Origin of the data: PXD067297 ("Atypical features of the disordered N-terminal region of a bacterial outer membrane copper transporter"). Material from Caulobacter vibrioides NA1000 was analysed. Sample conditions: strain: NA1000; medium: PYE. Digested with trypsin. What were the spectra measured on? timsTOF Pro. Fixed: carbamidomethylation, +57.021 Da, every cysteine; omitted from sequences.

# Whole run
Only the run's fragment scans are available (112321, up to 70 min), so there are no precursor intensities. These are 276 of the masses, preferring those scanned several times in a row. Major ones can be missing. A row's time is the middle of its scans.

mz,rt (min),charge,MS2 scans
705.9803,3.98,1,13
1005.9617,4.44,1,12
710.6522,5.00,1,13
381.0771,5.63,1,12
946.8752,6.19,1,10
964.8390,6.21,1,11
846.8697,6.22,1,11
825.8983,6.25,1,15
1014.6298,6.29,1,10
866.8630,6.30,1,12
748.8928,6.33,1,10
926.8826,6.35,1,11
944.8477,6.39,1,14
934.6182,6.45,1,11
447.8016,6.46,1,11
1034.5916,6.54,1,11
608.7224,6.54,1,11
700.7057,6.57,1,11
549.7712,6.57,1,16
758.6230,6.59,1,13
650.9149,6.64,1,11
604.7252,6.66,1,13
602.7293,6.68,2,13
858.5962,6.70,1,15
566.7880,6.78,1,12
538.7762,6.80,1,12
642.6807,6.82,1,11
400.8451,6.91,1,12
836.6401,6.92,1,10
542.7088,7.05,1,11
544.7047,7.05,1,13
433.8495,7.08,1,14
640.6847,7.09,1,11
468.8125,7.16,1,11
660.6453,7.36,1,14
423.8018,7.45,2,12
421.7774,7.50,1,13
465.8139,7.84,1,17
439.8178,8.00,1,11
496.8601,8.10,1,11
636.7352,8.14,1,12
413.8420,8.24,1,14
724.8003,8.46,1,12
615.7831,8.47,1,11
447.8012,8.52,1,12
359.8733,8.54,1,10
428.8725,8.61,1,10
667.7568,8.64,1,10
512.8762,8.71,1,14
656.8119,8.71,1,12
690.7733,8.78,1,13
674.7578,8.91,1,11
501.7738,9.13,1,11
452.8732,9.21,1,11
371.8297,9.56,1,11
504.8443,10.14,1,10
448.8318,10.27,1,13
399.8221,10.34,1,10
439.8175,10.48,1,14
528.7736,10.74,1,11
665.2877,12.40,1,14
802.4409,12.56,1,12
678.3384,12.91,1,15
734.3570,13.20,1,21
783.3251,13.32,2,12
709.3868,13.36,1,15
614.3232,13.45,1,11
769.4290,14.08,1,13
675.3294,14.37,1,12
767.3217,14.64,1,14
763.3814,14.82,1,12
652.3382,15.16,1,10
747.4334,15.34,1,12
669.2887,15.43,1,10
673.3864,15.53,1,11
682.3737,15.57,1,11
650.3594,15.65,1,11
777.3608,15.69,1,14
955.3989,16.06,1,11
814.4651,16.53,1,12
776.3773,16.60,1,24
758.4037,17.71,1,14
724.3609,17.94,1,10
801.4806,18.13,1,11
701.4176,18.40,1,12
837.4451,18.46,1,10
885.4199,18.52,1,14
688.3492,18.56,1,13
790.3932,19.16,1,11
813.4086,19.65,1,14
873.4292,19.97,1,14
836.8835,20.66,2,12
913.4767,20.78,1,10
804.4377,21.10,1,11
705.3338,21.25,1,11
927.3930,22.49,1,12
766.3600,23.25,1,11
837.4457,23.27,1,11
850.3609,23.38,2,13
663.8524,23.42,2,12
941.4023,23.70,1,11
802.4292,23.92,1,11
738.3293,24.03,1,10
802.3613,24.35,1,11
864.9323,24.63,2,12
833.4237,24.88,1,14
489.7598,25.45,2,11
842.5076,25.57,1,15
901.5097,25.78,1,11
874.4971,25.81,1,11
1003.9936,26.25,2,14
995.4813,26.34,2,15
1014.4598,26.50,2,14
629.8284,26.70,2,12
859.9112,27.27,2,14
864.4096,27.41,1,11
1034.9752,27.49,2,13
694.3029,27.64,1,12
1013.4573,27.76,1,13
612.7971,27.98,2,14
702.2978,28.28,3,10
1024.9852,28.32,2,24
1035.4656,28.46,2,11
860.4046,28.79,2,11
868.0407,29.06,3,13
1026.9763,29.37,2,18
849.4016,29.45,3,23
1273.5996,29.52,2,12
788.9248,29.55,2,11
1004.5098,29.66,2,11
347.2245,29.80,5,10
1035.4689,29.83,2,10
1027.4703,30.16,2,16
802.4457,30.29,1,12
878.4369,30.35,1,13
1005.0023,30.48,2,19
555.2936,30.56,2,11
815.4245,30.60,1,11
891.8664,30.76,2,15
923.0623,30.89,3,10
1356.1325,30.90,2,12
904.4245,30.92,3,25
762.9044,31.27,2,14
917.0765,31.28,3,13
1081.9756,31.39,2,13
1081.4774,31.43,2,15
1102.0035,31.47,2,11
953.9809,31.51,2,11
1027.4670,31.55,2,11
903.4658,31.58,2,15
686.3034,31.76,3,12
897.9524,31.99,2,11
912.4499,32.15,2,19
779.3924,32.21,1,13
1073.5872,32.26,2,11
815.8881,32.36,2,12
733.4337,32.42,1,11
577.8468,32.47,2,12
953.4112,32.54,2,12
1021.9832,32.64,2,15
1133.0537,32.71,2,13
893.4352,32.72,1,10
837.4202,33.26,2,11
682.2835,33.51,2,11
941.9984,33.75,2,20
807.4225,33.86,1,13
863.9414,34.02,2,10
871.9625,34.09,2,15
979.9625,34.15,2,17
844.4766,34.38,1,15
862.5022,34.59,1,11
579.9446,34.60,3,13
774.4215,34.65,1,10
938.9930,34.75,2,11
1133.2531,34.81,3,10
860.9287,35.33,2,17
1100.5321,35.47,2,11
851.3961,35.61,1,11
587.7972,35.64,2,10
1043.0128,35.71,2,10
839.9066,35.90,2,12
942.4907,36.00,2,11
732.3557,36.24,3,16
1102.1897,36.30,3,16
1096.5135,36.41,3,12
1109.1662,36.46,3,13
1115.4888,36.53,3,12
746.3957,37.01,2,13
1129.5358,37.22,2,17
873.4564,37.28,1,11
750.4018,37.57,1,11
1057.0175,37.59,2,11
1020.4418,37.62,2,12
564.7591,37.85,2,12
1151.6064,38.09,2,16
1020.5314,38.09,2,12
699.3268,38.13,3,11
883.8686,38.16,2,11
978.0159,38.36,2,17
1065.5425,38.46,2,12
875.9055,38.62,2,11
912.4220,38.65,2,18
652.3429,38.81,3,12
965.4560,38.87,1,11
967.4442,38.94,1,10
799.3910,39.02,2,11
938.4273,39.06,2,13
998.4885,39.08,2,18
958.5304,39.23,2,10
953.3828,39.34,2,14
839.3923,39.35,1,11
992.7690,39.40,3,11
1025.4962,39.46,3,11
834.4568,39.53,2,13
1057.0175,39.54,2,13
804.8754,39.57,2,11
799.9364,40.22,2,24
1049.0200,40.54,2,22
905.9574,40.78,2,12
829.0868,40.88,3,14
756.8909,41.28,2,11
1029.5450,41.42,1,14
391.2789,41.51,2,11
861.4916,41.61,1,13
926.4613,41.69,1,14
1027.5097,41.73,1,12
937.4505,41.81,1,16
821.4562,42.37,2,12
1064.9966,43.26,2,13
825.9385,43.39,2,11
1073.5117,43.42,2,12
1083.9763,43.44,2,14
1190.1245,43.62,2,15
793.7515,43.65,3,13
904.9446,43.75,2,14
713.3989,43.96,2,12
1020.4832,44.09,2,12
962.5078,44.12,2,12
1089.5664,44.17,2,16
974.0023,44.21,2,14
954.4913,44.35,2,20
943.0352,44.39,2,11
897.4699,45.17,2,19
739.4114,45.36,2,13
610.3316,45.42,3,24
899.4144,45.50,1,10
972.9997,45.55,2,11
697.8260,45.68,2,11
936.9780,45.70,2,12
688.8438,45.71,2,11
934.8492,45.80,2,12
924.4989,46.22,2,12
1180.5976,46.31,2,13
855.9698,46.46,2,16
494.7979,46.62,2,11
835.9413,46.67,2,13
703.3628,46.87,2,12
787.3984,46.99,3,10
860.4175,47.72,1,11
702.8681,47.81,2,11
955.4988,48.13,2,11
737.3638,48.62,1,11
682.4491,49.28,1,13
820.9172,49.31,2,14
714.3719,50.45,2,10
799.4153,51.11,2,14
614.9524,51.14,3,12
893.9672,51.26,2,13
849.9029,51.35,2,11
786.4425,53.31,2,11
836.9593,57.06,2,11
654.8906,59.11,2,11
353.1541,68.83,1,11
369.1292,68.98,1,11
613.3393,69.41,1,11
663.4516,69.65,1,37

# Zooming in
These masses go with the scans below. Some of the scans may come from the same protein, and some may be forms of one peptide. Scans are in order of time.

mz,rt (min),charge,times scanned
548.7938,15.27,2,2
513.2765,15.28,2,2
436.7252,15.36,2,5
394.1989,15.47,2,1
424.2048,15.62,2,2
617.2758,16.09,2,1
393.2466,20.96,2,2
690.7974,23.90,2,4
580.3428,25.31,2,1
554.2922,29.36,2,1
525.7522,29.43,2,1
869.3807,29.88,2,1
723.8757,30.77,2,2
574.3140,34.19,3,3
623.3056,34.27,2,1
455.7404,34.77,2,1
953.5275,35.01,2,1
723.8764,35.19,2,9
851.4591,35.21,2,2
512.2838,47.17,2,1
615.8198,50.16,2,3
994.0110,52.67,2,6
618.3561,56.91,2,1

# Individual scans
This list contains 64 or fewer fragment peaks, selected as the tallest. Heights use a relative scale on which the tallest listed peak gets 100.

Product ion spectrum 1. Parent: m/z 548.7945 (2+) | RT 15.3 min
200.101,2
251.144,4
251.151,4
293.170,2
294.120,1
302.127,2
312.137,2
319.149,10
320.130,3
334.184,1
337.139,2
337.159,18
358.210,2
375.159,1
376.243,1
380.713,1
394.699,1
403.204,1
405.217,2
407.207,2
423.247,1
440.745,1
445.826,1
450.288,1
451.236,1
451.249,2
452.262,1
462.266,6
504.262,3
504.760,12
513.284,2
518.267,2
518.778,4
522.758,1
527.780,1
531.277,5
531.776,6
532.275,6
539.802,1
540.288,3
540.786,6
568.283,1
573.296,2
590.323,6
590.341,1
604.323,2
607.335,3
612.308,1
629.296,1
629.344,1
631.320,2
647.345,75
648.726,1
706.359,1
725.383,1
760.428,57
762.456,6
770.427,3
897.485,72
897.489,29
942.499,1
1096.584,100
Peptide call: AQHLGQSTVR
Estimated confidence: firm
Runners-up: none close
Assignments:
  200.101 b2
  251.151 int HL
  319.149 b3-H2O
  320.130 b3-NH3
  337.159 b3
  358.210 y3-NH3
  380.713 y7++
  403.204 b8-H2O++
  462.266 y4
  504.760 y9-NH3++
  513.284 y9++
  540.288 prec-NH3++
  573.296 y5-NH3
  590.323 y5
  629.344 y6-H2O
  647.345 y6
  760.428 y7
  897.489 y8
  1096.584 prec

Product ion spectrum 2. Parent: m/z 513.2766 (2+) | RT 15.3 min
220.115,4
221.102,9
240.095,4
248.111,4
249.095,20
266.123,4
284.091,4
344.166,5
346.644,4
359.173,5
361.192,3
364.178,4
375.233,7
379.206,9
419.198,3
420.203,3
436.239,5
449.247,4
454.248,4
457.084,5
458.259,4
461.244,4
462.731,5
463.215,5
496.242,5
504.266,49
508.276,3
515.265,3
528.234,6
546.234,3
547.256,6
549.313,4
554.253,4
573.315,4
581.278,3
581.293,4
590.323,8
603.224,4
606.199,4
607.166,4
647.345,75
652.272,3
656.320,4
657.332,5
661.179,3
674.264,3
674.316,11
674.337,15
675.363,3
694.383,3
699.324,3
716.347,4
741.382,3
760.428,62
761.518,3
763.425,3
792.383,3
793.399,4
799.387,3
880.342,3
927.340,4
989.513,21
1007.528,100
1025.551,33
Against scan 1, this peptide measures about 71.04 Da lighter. Recurring here: scan 1's y5, y6 and y7. Shifted by that mass: scan 1's b3 to 266.123 (b2 here).
Peptide call: QHLGQSTVR
Estimated confidence: firm
Runners-up: none close
Assignments:
  248.111 b2-H2O
  249.095 b2-NH3
  266.123 b2
  361.192 b3-H2O
  375.233 y3
  379.206 b3
  419.198 b4-NH3
  449.247 y8++
  504.266 prec-H2O++
  547.256 b5-NH3
  590.323 y5
  647.345 y6
  760.428 y7
  1025.551 prec

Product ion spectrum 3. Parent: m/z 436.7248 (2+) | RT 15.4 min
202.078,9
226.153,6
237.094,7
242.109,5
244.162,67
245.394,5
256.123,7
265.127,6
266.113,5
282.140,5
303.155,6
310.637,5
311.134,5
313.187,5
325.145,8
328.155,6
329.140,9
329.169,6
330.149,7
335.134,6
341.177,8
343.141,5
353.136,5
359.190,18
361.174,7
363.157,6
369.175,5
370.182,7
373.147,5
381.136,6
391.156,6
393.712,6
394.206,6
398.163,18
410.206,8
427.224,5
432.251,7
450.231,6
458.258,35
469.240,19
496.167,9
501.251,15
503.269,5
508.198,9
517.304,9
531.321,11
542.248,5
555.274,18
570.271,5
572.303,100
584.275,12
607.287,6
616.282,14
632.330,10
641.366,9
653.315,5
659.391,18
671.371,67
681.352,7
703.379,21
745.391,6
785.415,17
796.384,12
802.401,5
Peptide call: SNVNVDPK
Estimated confidence: firm
Runners-up: none close
Assignments:
  226.153 y2-H2O
  244.162 y2
  313.187 int VNV
  341.177 y3-H2O
  359.190 y3
  398.163 b4-NH3
  458.258 y4
  555.274 y5-NH3
  572.303 y5
  671.371 y6
  785.415 y7

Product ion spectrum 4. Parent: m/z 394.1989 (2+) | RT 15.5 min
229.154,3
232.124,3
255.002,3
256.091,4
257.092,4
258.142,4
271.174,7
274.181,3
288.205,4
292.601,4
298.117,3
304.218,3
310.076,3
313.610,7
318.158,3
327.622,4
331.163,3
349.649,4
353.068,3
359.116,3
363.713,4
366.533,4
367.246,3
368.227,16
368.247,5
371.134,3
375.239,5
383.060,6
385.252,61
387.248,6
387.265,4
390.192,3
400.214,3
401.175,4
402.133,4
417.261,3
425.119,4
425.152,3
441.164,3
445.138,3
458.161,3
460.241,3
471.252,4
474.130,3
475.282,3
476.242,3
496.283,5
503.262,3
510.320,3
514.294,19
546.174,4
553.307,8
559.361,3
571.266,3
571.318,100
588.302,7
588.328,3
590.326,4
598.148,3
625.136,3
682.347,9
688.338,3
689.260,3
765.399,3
Peptide call: DTGEPIR
Estimated confidence: good
Runners-up: none close
Assignments:
  256.091 b3-H2O
  271.174 y2-NH3
  288.205 y2
  367.246 y3-H2O
  368.227 y3-NH3
  385.252 y3
  496.283 y4-H2O
  514.294 y4
  553.307 y5-H2O
  571.318 y5

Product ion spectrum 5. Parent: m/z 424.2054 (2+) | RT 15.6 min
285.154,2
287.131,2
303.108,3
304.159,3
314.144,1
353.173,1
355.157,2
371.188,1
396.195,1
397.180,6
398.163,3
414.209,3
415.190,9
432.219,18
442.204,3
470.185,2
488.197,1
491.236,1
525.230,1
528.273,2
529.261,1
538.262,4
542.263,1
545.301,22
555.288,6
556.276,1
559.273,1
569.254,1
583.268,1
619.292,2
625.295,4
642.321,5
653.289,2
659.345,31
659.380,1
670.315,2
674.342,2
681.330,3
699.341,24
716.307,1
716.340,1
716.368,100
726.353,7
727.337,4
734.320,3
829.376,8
Peptide call: MGNLQER
Estimated confidence: firm
Runners-up: none close
Assignments:
  285.154 int GNL
  287.131 y2-NH3
  303.108 b3
  304.159 y2
  371.188 int LQE
  414.209 y3-H2O
  415.190 y3-NH3
  432.219 y3
  528.273 y4-NH3
  545.301 y4
  642.321 y5-NH3
  659.345 y5
  699.341 y6-NH3
  716.368 y6

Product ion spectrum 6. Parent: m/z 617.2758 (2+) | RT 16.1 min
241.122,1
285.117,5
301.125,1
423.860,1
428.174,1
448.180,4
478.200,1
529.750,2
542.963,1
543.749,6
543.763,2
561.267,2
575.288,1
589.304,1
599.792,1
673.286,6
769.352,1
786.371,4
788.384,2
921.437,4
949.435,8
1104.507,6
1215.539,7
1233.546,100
Peptide call: TREGNDLYHE
Estimated confidence: good
Runners-up: none close
Assignments:
  285.117 y2
  448.180 y3
  543.749 b9++
  561.267 y4
  673.286 b6
  769.352 b7-NH3
  786.371 b7
  921.437 a8
  949.435 b8
  1233.546 prec

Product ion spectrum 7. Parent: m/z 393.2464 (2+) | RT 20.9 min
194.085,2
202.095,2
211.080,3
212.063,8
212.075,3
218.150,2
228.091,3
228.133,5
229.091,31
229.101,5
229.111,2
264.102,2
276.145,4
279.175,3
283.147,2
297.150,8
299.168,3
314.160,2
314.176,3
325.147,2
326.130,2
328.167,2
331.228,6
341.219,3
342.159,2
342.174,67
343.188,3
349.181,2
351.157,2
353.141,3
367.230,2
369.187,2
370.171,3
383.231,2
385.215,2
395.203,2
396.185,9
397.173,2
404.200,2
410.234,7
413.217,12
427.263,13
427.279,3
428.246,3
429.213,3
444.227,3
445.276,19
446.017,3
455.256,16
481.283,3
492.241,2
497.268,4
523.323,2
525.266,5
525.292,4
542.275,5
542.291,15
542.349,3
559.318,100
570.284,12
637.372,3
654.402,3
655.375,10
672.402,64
Peptide call: LINNIAK
Estimated confidence: firm
Runners-up: none close
Assignments:
  218.150 y2
  228.133 int IN
  229.091 int NN
  331.228 y3
  341.219 b3
  342.174 int INN
  413.217 int NNIA
  427.263 y4-H2O
  428.246 y4-NH3
  445.276 y4
  455.256 b4
  542.291 y5-NH3
  559.318 y5
  655.375 y6-NH3
  672.402 y6

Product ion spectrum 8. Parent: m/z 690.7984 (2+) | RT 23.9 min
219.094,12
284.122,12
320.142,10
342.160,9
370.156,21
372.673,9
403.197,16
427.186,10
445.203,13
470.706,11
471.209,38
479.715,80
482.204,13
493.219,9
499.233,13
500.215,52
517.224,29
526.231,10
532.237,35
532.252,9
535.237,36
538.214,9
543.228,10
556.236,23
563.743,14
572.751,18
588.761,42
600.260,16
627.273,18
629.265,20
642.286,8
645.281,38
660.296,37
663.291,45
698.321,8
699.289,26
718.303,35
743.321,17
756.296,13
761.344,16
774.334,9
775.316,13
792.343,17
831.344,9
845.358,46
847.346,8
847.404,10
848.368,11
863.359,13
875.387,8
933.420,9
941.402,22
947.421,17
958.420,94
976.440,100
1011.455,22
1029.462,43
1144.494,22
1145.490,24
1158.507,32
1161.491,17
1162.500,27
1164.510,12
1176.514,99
Peptide call: DAPSFAEQTNTAE
Estimated confidence: firm
Runners-up: none close
Assignments:
  219.094 y2
  284.122 b3
  320.142 y3
  403.197 int APSF
  445.203 int QTNT
  500.215 b5-H2O
  517.224 y5-H2O
  532.237 int PSFAE
  535.237 y5
  645.281 y6-H2O
  660.296 int PSFAEQ
  663.291 y6
  718.303 b7
  774.334 y7-H2O
  775.316 y7-NH3
  792.343 y7
  845.358 y8-H2O
  863.359 y8
  947.421 b9
  1144.494 b11-H2O
  1145.490 b11-NH3
  1162.500 b11
  1176.514 y11-H2O

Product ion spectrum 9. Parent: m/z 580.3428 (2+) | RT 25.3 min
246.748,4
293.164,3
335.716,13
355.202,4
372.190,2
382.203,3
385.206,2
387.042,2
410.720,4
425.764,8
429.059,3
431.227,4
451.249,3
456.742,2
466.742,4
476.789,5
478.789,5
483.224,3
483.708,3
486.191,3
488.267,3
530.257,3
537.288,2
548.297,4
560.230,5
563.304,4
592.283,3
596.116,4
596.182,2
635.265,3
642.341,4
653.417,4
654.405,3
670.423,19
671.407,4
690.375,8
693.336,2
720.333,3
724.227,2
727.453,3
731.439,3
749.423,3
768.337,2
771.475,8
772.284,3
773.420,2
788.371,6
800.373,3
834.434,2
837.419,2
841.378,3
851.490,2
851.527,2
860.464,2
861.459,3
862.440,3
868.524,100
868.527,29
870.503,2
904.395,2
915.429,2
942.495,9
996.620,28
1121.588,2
Peptide call: YKPTPTLAIR
Estimated confidence: fair
Runners-up: none close
Assignments:
  335.716 y6++
  372.190 b3-NH3
  425.764 y8-H2O++
  670.423 y6
  771.475 y7
  851.490 y8-NH3
  868.524 y8
  996.620 y9

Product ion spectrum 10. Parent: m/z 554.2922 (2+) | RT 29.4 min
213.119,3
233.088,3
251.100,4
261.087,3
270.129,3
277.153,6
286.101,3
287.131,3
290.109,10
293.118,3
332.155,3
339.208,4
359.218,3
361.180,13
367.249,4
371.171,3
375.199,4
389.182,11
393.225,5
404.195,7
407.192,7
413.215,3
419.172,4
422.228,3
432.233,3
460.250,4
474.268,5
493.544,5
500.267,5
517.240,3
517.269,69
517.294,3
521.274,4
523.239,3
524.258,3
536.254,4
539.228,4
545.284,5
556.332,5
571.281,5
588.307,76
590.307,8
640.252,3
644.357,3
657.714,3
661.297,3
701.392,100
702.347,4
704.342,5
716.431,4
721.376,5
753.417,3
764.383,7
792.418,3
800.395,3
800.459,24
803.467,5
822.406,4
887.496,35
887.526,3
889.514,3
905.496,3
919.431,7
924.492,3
Peptide call: GYSVLAGVGER
Estimated confidence: firm
Runners-up: none close
Assignments:
  251.100 int YS
  287.131 y2-NH3
  290.109 b3-H2O
  361.180 y3
  389.182 b4-H2O
  407.192 b4
  460.250 y4
  517.269 y5
  545.284 prec-H2O++
  571.281 y6-NH3
  588.307 y6
  701.392 y7
  800.459 y8
  887.496 y9

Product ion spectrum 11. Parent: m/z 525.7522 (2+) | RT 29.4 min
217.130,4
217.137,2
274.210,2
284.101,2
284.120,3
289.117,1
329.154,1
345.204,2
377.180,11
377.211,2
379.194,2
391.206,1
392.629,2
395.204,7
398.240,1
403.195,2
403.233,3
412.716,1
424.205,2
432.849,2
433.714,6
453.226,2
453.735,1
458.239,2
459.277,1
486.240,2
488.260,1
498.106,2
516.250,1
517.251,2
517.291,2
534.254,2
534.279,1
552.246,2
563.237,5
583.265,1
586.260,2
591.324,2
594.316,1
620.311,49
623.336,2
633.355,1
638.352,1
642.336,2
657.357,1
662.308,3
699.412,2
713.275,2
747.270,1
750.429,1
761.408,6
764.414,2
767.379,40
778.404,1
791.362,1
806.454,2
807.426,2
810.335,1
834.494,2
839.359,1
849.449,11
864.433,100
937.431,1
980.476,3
Peptide call: unidentified

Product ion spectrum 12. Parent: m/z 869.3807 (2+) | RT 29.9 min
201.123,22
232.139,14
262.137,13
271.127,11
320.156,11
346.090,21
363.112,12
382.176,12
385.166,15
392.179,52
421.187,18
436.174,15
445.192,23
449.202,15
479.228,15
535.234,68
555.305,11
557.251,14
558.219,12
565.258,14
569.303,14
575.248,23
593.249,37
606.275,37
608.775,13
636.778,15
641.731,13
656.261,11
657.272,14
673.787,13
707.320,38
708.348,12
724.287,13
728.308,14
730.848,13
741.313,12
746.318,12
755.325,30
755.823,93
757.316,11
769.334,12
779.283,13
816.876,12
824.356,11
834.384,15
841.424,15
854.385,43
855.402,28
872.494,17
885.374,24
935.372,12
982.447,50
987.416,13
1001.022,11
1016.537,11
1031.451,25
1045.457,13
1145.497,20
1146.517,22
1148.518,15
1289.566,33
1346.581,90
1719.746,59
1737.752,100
Peptide call: DLYGGSYQFTATDGDK
Estimated confidence: firm
Runners-up: none close
Assignments:
  201.123 a2
  262.137 y2
  392.179 b3
  449.202 b4
  535.234 y5
  565.258 a6
  575.248 b6-H2O
  593.249 b6
  606.275 y6
  636.778 y12-NH3++
  673.787 y13++
  707.320 y7
  746.318 y14-H2O++
  755.325 y14++
  854.385 y8
  982.447 y9
  1031.451 b9
  1145.497 y10
  1289.566 y12
  1346.581 y13
  1737.752 prec

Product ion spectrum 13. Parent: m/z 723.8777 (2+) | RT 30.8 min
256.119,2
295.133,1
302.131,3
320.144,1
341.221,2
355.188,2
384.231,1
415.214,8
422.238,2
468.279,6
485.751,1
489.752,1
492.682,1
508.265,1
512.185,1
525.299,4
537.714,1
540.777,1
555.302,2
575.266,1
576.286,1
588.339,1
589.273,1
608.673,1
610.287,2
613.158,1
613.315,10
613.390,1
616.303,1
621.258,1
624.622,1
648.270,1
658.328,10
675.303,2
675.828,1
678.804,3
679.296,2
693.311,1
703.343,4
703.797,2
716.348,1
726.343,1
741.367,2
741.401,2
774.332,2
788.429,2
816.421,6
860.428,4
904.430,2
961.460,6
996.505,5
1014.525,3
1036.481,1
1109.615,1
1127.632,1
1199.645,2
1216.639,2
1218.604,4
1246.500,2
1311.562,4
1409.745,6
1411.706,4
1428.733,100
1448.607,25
Peptide call: IPSAVGYQPTLATE
Estimated confidence: good
Runners-up: none close
Assignments:
  302.131 y3-H2O
  320.144 y3
  415.214 y4-H2O
  468.279 b5
  525.299 b6
  613.315 y6-H2O
  741.367 y7-H2O
  788.429 a8
  816.421 b8
  904.430 y8-H2O
  961.460 y9-H2O
  996.505 b10-H2O
  1014.525 b10
  1218.604 y12-H2O

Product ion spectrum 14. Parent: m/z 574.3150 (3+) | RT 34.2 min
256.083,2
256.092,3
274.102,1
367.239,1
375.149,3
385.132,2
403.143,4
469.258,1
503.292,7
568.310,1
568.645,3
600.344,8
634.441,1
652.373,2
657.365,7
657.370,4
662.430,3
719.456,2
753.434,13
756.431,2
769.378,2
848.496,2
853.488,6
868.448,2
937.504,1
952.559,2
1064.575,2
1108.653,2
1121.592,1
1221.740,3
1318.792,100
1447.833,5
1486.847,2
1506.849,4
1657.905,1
Against scan 4, this peptide measures about 933.54 Da heavier. Shifted by that mass: that scan's y2 to 1221.740 (y12 here), y3 to 1318.792 (y13 here), y4 to 1447.833 (y14 here).
Peptide call: DTGEPIRVPVGPGTLGR
Estimated confidence: firm
Runners-up: none close
Assignments:
  256.092 b3-H2O
  274.102 b3
  375.149 a4
  385.132 b4-H2O
  403.143 b4
  503.292 y5
  568.310 prec-H2O+++
  568.645 prec-NH3+++
  600.344 y6
  657.370 y7
  662.430 int PIRVPV
  756.431 y8
  769.378 b7
  853.488 y9
  868.448 b8
  952.559 y10
  1064.575 b10
  1108.653 y11
  1121.592 b11
  1221.740 y12
  1318.792 y13
  1447.833 y14
  1486.847 y15-H2O

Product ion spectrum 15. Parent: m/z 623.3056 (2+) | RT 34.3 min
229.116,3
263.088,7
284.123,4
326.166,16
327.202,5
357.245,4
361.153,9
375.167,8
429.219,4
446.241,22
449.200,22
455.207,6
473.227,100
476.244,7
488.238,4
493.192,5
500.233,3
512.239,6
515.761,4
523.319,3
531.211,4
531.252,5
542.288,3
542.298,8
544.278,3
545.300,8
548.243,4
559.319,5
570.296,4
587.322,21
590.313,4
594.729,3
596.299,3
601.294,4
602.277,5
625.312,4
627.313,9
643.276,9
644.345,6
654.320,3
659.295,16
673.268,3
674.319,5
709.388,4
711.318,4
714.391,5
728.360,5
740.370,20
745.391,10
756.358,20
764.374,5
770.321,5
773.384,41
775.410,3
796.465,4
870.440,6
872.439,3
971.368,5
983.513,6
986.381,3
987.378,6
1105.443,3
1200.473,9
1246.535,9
Peptide call: IM[Oxidation]NVIGEPIDE
Estimated confidence: firm
Runners-up: none close
Assignments:
  229.116 int ID
  263.088 y2
  284.123 int GEP
  327.202 int NVI
  361.153 int M[Oxidation]NV
  375.167 b3
  455.207 y4-H2O
  473.227 y4
  570.296 b5-NH3
  587.322 b5
  602.277 y5
  627.313 b6-NH3
  644.345 b6
  659.295 y6
  709.388 b7-CH4SO
  745.391 a7
  756.358 b7-NH3
  773.384 b7
  870.440 b8
  983.513 b9

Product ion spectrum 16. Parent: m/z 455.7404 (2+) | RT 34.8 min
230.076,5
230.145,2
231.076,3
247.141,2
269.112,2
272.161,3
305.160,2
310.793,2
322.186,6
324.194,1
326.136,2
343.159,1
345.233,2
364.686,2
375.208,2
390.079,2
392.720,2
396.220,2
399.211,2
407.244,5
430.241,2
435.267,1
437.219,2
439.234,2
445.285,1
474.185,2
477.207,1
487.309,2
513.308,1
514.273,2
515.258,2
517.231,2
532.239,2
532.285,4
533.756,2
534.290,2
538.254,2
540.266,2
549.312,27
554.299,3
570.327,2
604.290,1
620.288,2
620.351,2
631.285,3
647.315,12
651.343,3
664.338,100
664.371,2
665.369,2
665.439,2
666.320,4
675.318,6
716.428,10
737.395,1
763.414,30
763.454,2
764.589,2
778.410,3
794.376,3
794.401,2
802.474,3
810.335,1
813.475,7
Peptide call: FVDNIFR
Estimated confidence: firm
Runners-up: none close
Assignments:
  230.076 int DN
  247.141 b2
  305.160 y2-NH3
  322.186 y2
  343.159 int DNI
  435.267 y3
  532.285 y4-NH3
  549.312 y4
  647.315 y5-NH3
  664.338 y5
  763.414 y6

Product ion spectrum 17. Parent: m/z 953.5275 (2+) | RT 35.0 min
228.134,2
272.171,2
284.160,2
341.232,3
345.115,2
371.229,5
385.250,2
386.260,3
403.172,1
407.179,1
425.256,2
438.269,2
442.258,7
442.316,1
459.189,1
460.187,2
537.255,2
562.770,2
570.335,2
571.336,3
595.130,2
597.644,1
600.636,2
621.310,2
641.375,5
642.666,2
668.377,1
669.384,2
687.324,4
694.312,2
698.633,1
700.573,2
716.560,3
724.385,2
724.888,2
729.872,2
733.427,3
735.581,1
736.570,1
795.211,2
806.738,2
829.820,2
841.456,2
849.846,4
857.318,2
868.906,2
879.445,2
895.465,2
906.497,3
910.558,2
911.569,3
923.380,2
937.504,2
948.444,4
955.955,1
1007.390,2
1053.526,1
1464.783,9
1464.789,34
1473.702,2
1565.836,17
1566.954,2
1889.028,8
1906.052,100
Peptide call: GVAITPQGGNTGLVAGQIPR
Estimated confidence: firm
Runners-up: none close
Assignments:
  228.134 b3
  272.171 y2
  371.229 int TGLV
  385.250 y3
  442.258 b5
  570.335 y5
  641.375 y6
  724.385 b8
  895.465 b10
  910.558 y9
  1053.526 b12
  1464.789 y15
  1565.836 y16
  1906.052 prec

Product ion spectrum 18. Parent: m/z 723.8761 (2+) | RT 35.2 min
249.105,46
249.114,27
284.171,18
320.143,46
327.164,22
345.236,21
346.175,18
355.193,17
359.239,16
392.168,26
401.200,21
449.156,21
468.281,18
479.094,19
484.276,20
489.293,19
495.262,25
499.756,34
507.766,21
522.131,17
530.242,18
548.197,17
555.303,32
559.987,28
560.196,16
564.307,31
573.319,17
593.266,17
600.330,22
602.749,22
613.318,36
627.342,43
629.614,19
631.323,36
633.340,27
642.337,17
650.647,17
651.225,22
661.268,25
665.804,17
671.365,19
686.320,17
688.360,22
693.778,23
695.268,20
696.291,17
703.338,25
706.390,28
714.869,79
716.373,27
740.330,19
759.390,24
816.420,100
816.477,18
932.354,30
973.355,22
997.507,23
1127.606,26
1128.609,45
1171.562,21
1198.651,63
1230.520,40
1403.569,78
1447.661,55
The same precursor as scan 13, but 4 min later. The peaks in common include that scan's b5, b8 and y3.
Peptide call: IPSAVGYQPTLATE
Estimated confidence: fair
Runners-up: none close
Assignments:
  249.105 y2
  320.143 y3
  327.164 int QPT
  355.193 int PSAV
  468.281 b5
  484.276 int PTLAT
  613.318 y6-H2O
  631.323 y6
  688.360 b7
  714.869 prec-H2O++
  759.390 y7
  816.420 b8
  997.507 b10-NH3
  1127.606 b11
  1198.651 b12

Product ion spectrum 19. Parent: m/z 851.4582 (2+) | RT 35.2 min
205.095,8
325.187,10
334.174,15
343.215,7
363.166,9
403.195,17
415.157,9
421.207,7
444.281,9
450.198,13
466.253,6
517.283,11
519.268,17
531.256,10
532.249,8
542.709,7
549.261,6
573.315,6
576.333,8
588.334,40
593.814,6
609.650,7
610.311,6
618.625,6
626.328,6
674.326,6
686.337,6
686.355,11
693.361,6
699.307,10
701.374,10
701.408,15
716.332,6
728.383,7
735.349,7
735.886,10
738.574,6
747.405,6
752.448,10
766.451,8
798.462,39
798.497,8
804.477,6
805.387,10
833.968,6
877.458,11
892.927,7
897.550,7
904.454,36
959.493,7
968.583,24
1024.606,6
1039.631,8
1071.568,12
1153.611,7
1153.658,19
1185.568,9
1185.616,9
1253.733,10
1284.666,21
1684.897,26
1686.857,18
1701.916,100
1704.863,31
Peptide call: QAYSVGGAAVPLPSASVK
Estimated confidence: firm
Runners-up: none close
Assignments:
  363.166 b3
  421.207 int AYSV
  450.198 b4
  531.256 b5-H2O
  532.249 b5-NH3
  549.261 b5
  588.334 y6
  701.408 y7
  716.332 b8-H2O
  798.462 y8
  805.387 b9
  897.550 y9
  904.454 b10
  968.583 y10
  1039.631 y11
  1153.658 y13
  1701.916 prec

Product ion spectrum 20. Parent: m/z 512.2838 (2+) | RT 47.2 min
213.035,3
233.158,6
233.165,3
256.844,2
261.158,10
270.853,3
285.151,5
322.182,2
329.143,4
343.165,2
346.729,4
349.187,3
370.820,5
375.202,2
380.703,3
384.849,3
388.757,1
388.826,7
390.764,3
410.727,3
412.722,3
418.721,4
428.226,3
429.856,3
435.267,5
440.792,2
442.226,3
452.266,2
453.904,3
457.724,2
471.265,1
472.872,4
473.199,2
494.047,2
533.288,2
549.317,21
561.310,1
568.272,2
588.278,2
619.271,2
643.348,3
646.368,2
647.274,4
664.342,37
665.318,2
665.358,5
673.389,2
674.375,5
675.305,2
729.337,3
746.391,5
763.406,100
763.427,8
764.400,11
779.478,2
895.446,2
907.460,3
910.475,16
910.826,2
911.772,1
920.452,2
Against scan 16, this peptide measures about 113.09 Da heavier. Shared peaks include that scan's y2, y3, y4, y5 and y6.
Peptide call: LFVDNIFR
Estimated confidence: firm
Runners-up: none close
Assignments:
  233.165 a2
  261.158 b2
  322.182 y2
  329.143 int VDN
  375.202 int NIF
  435.267 y3
  442.226 int VDNI
  549.317 y4
  664.342 y5
  746.391 y6-NH3
  763.406 y6
  910.475 y7

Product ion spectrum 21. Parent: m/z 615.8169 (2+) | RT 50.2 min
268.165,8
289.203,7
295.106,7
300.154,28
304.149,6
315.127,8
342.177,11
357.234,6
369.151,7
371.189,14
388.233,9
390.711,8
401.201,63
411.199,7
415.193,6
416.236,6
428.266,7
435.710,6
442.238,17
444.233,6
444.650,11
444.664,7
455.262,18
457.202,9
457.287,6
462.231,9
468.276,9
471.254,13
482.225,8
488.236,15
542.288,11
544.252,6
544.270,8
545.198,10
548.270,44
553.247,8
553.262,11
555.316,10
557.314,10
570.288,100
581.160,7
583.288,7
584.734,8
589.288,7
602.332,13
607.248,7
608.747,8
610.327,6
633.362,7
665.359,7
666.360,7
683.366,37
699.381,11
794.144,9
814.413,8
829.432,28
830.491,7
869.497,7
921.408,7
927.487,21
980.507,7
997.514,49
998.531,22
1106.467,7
Peptide call: DIAAQAIFPAVD
Estimated confidence: firm
Runners-up: none close
Assignments:
  268.165 int PAV
  300.154 b3
  304.149 y3
  342.177 int AAQA
  371.189 b4
  401.201 y4
  482.225 b5-NH3
  542.288 a6
  548.270 y5
  553.262 b6-NH3
  570.288 b6
  665.359 b7-H2O
  683.366 b7
  927.487 b9
  980.507 b10-H2O
  998.531 b10

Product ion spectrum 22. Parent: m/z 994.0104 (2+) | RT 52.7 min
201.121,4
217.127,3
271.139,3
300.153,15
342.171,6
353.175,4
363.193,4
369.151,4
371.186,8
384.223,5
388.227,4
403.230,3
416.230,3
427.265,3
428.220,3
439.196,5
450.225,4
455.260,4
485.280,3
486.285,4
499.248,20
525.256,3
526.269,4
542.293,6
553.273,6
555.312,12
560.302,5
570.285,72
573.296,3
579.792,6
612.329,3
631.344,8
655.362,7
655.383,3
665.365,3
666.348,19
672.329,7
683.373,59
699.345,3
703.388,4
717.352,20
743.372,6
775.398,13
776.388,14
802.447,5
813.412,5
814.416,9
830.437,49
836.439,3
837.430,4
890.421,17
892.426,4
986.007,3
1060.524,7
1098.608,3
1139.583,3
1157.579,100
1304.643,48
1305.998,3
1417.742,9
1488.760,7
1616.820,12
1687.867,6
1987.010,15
Relative to scan 21, the neutral mass is about 756.39 Da heavier. Shared peaks include scan 21's b3, b4, b6 and b7. Shifted by that mass: scan 21's y3 to 1060.524 (y10 here), y4 to 1157.579 (y11 here), y5 to 1304.643 (y12 here).
Peptide call: DIAAQAIFPAVDPLDSTSR
Estimated confidence: firm
Runners-up: none close
Assignments:
  201.121 a2
  271.139 int AAQ
  300.153 b3
  353.175 b4-H2O
  363.193 y3
  371.186 b4
  384.223 int IAAQ
  450.225 y4
  499.248 b5
  542.293 a6
  570.285 b6
  665.365 b7-H2O
  666.348 b7-NH3
  683.373 b7
  775.398 y7
  802.447 a8
  813.412 b8-NH3
  830.437 b8
  890.421 y8
  1060.524 y10
  1139.583 y11-H2O
  1157.579 y11
  1304.643 y12
  1417.742 y13
  1488.760 y14
  1616.820 y15
  1687.867 y16
  1987.010 prec

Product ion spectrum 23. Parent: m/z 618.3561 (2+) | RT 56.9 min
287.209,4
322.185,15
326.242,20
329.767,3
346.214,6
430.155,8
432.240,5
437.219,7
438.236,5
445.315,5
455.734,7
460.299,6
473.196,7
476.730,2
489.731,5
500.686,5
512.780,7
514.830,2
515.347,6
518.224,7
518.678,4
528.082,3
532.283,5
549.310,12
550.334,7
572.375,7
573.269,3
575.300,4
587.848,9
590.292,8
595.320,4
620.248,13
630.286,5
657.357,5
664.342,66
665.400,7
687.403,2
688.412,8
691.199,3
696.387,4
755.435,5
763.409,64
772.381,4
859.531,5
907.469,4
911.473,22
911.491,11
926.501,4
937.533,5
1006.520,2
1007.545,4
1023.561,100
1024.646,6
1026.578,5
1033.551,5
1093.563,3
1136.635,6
Compared with scan 20, the neutral mass is about 212.14 Da heavier. Recurring here: that scan's y2, y4, y5 and y6.
Peptide call: VLLFVDNIFR
Estimated confidence: firm
Runners-up: none close
Assignments:
  322.185 y2
  326.242 b3
  455.734 y7++
  532.283 y4-NH3
  549.310 y4
  572.375 b5
  664.342 y5
  687.403 b6
  763.409 y6
  1006.520 y8-NH3
  1023.561 y8
  1136.635 y9

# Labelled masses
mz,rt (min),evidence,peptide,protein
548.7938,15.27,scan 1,AQHLGQSTVR,atpD
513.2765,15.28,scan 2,QHLGQSTVR,atpD
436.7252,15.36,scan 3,SNVNVDPK,atpD
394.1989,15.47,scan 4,DTGEPIR,atpD
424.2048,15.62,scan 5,MGNLQER,atpD
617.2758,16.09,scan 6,TREGNDLYHE,atpD
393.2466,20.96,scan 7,LINNIAK,atpD
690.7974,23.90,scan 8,DAPSFAEQTNTAE,atpD
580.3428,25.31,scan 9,YKPTPTLAIR (uncertain),"TonB-dependent receptor protein (A0A0H3C698), if the peptide is right"
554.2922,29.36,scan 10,GYSVLAGVGER,atpD
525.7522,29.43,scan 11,unlabelled,-
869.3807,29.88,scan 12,DLYGGSYQFTATDGDK,TonB-dependent receptor protein (A0A0H3C698)
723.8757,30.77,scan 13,IPSAVGYQPTLATE,atpD
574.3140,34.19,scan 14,DTGEPIRVPVGPGTLGR,atpD
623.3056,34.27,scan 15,IM[Oxidation]NVIGEPIDE,atpD
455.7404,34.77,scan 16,FVDNIFR,atpD
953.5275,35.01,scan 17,GVAITPQGGNTGLVAGQIPR,FAD/FMN-containing dehydrogenase (A0A0H3CD86)
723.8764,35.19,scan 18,IPSAVGYQPTLATE (uncertain),"atpD, if the peptide is right"
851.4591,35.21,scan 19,QAYSVGGAAVPLPSASVK,TonB-dependent receptor protein (A0A0H3C698)
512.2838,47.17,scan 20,LFVDNIFR,atpD
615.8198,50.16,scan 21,DIAAQAIFPAVD,atpD
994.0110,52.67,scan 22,DIAAQAIFPAVDPLDSTSR,atpD
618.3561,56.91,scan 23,VLLFVDNIFR,atpD

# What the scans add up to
- Scans 1, 2, 3, 4, 5, 6, 7, 8, 10, 13, 14, 15, 16, 20, 21, 22 and 23: 17 peptides of ATP synthase subunit beta (atpD, Q9A2V9). These scans cover residues 106-115, 133-160, 175-187, 225-231, 235-255, 259-266, 313-322, 337-357 and 400-418 of its 539 residues. Scan 18 may belong here too.
- Scans 12 and 19: 2 peptides of TonB-dependent receptor protein (CCNA_00224, A0A0H3C698). These scans cover residues 159-174 and 356-373 of its 681 residues. Scan 9 may belong here too.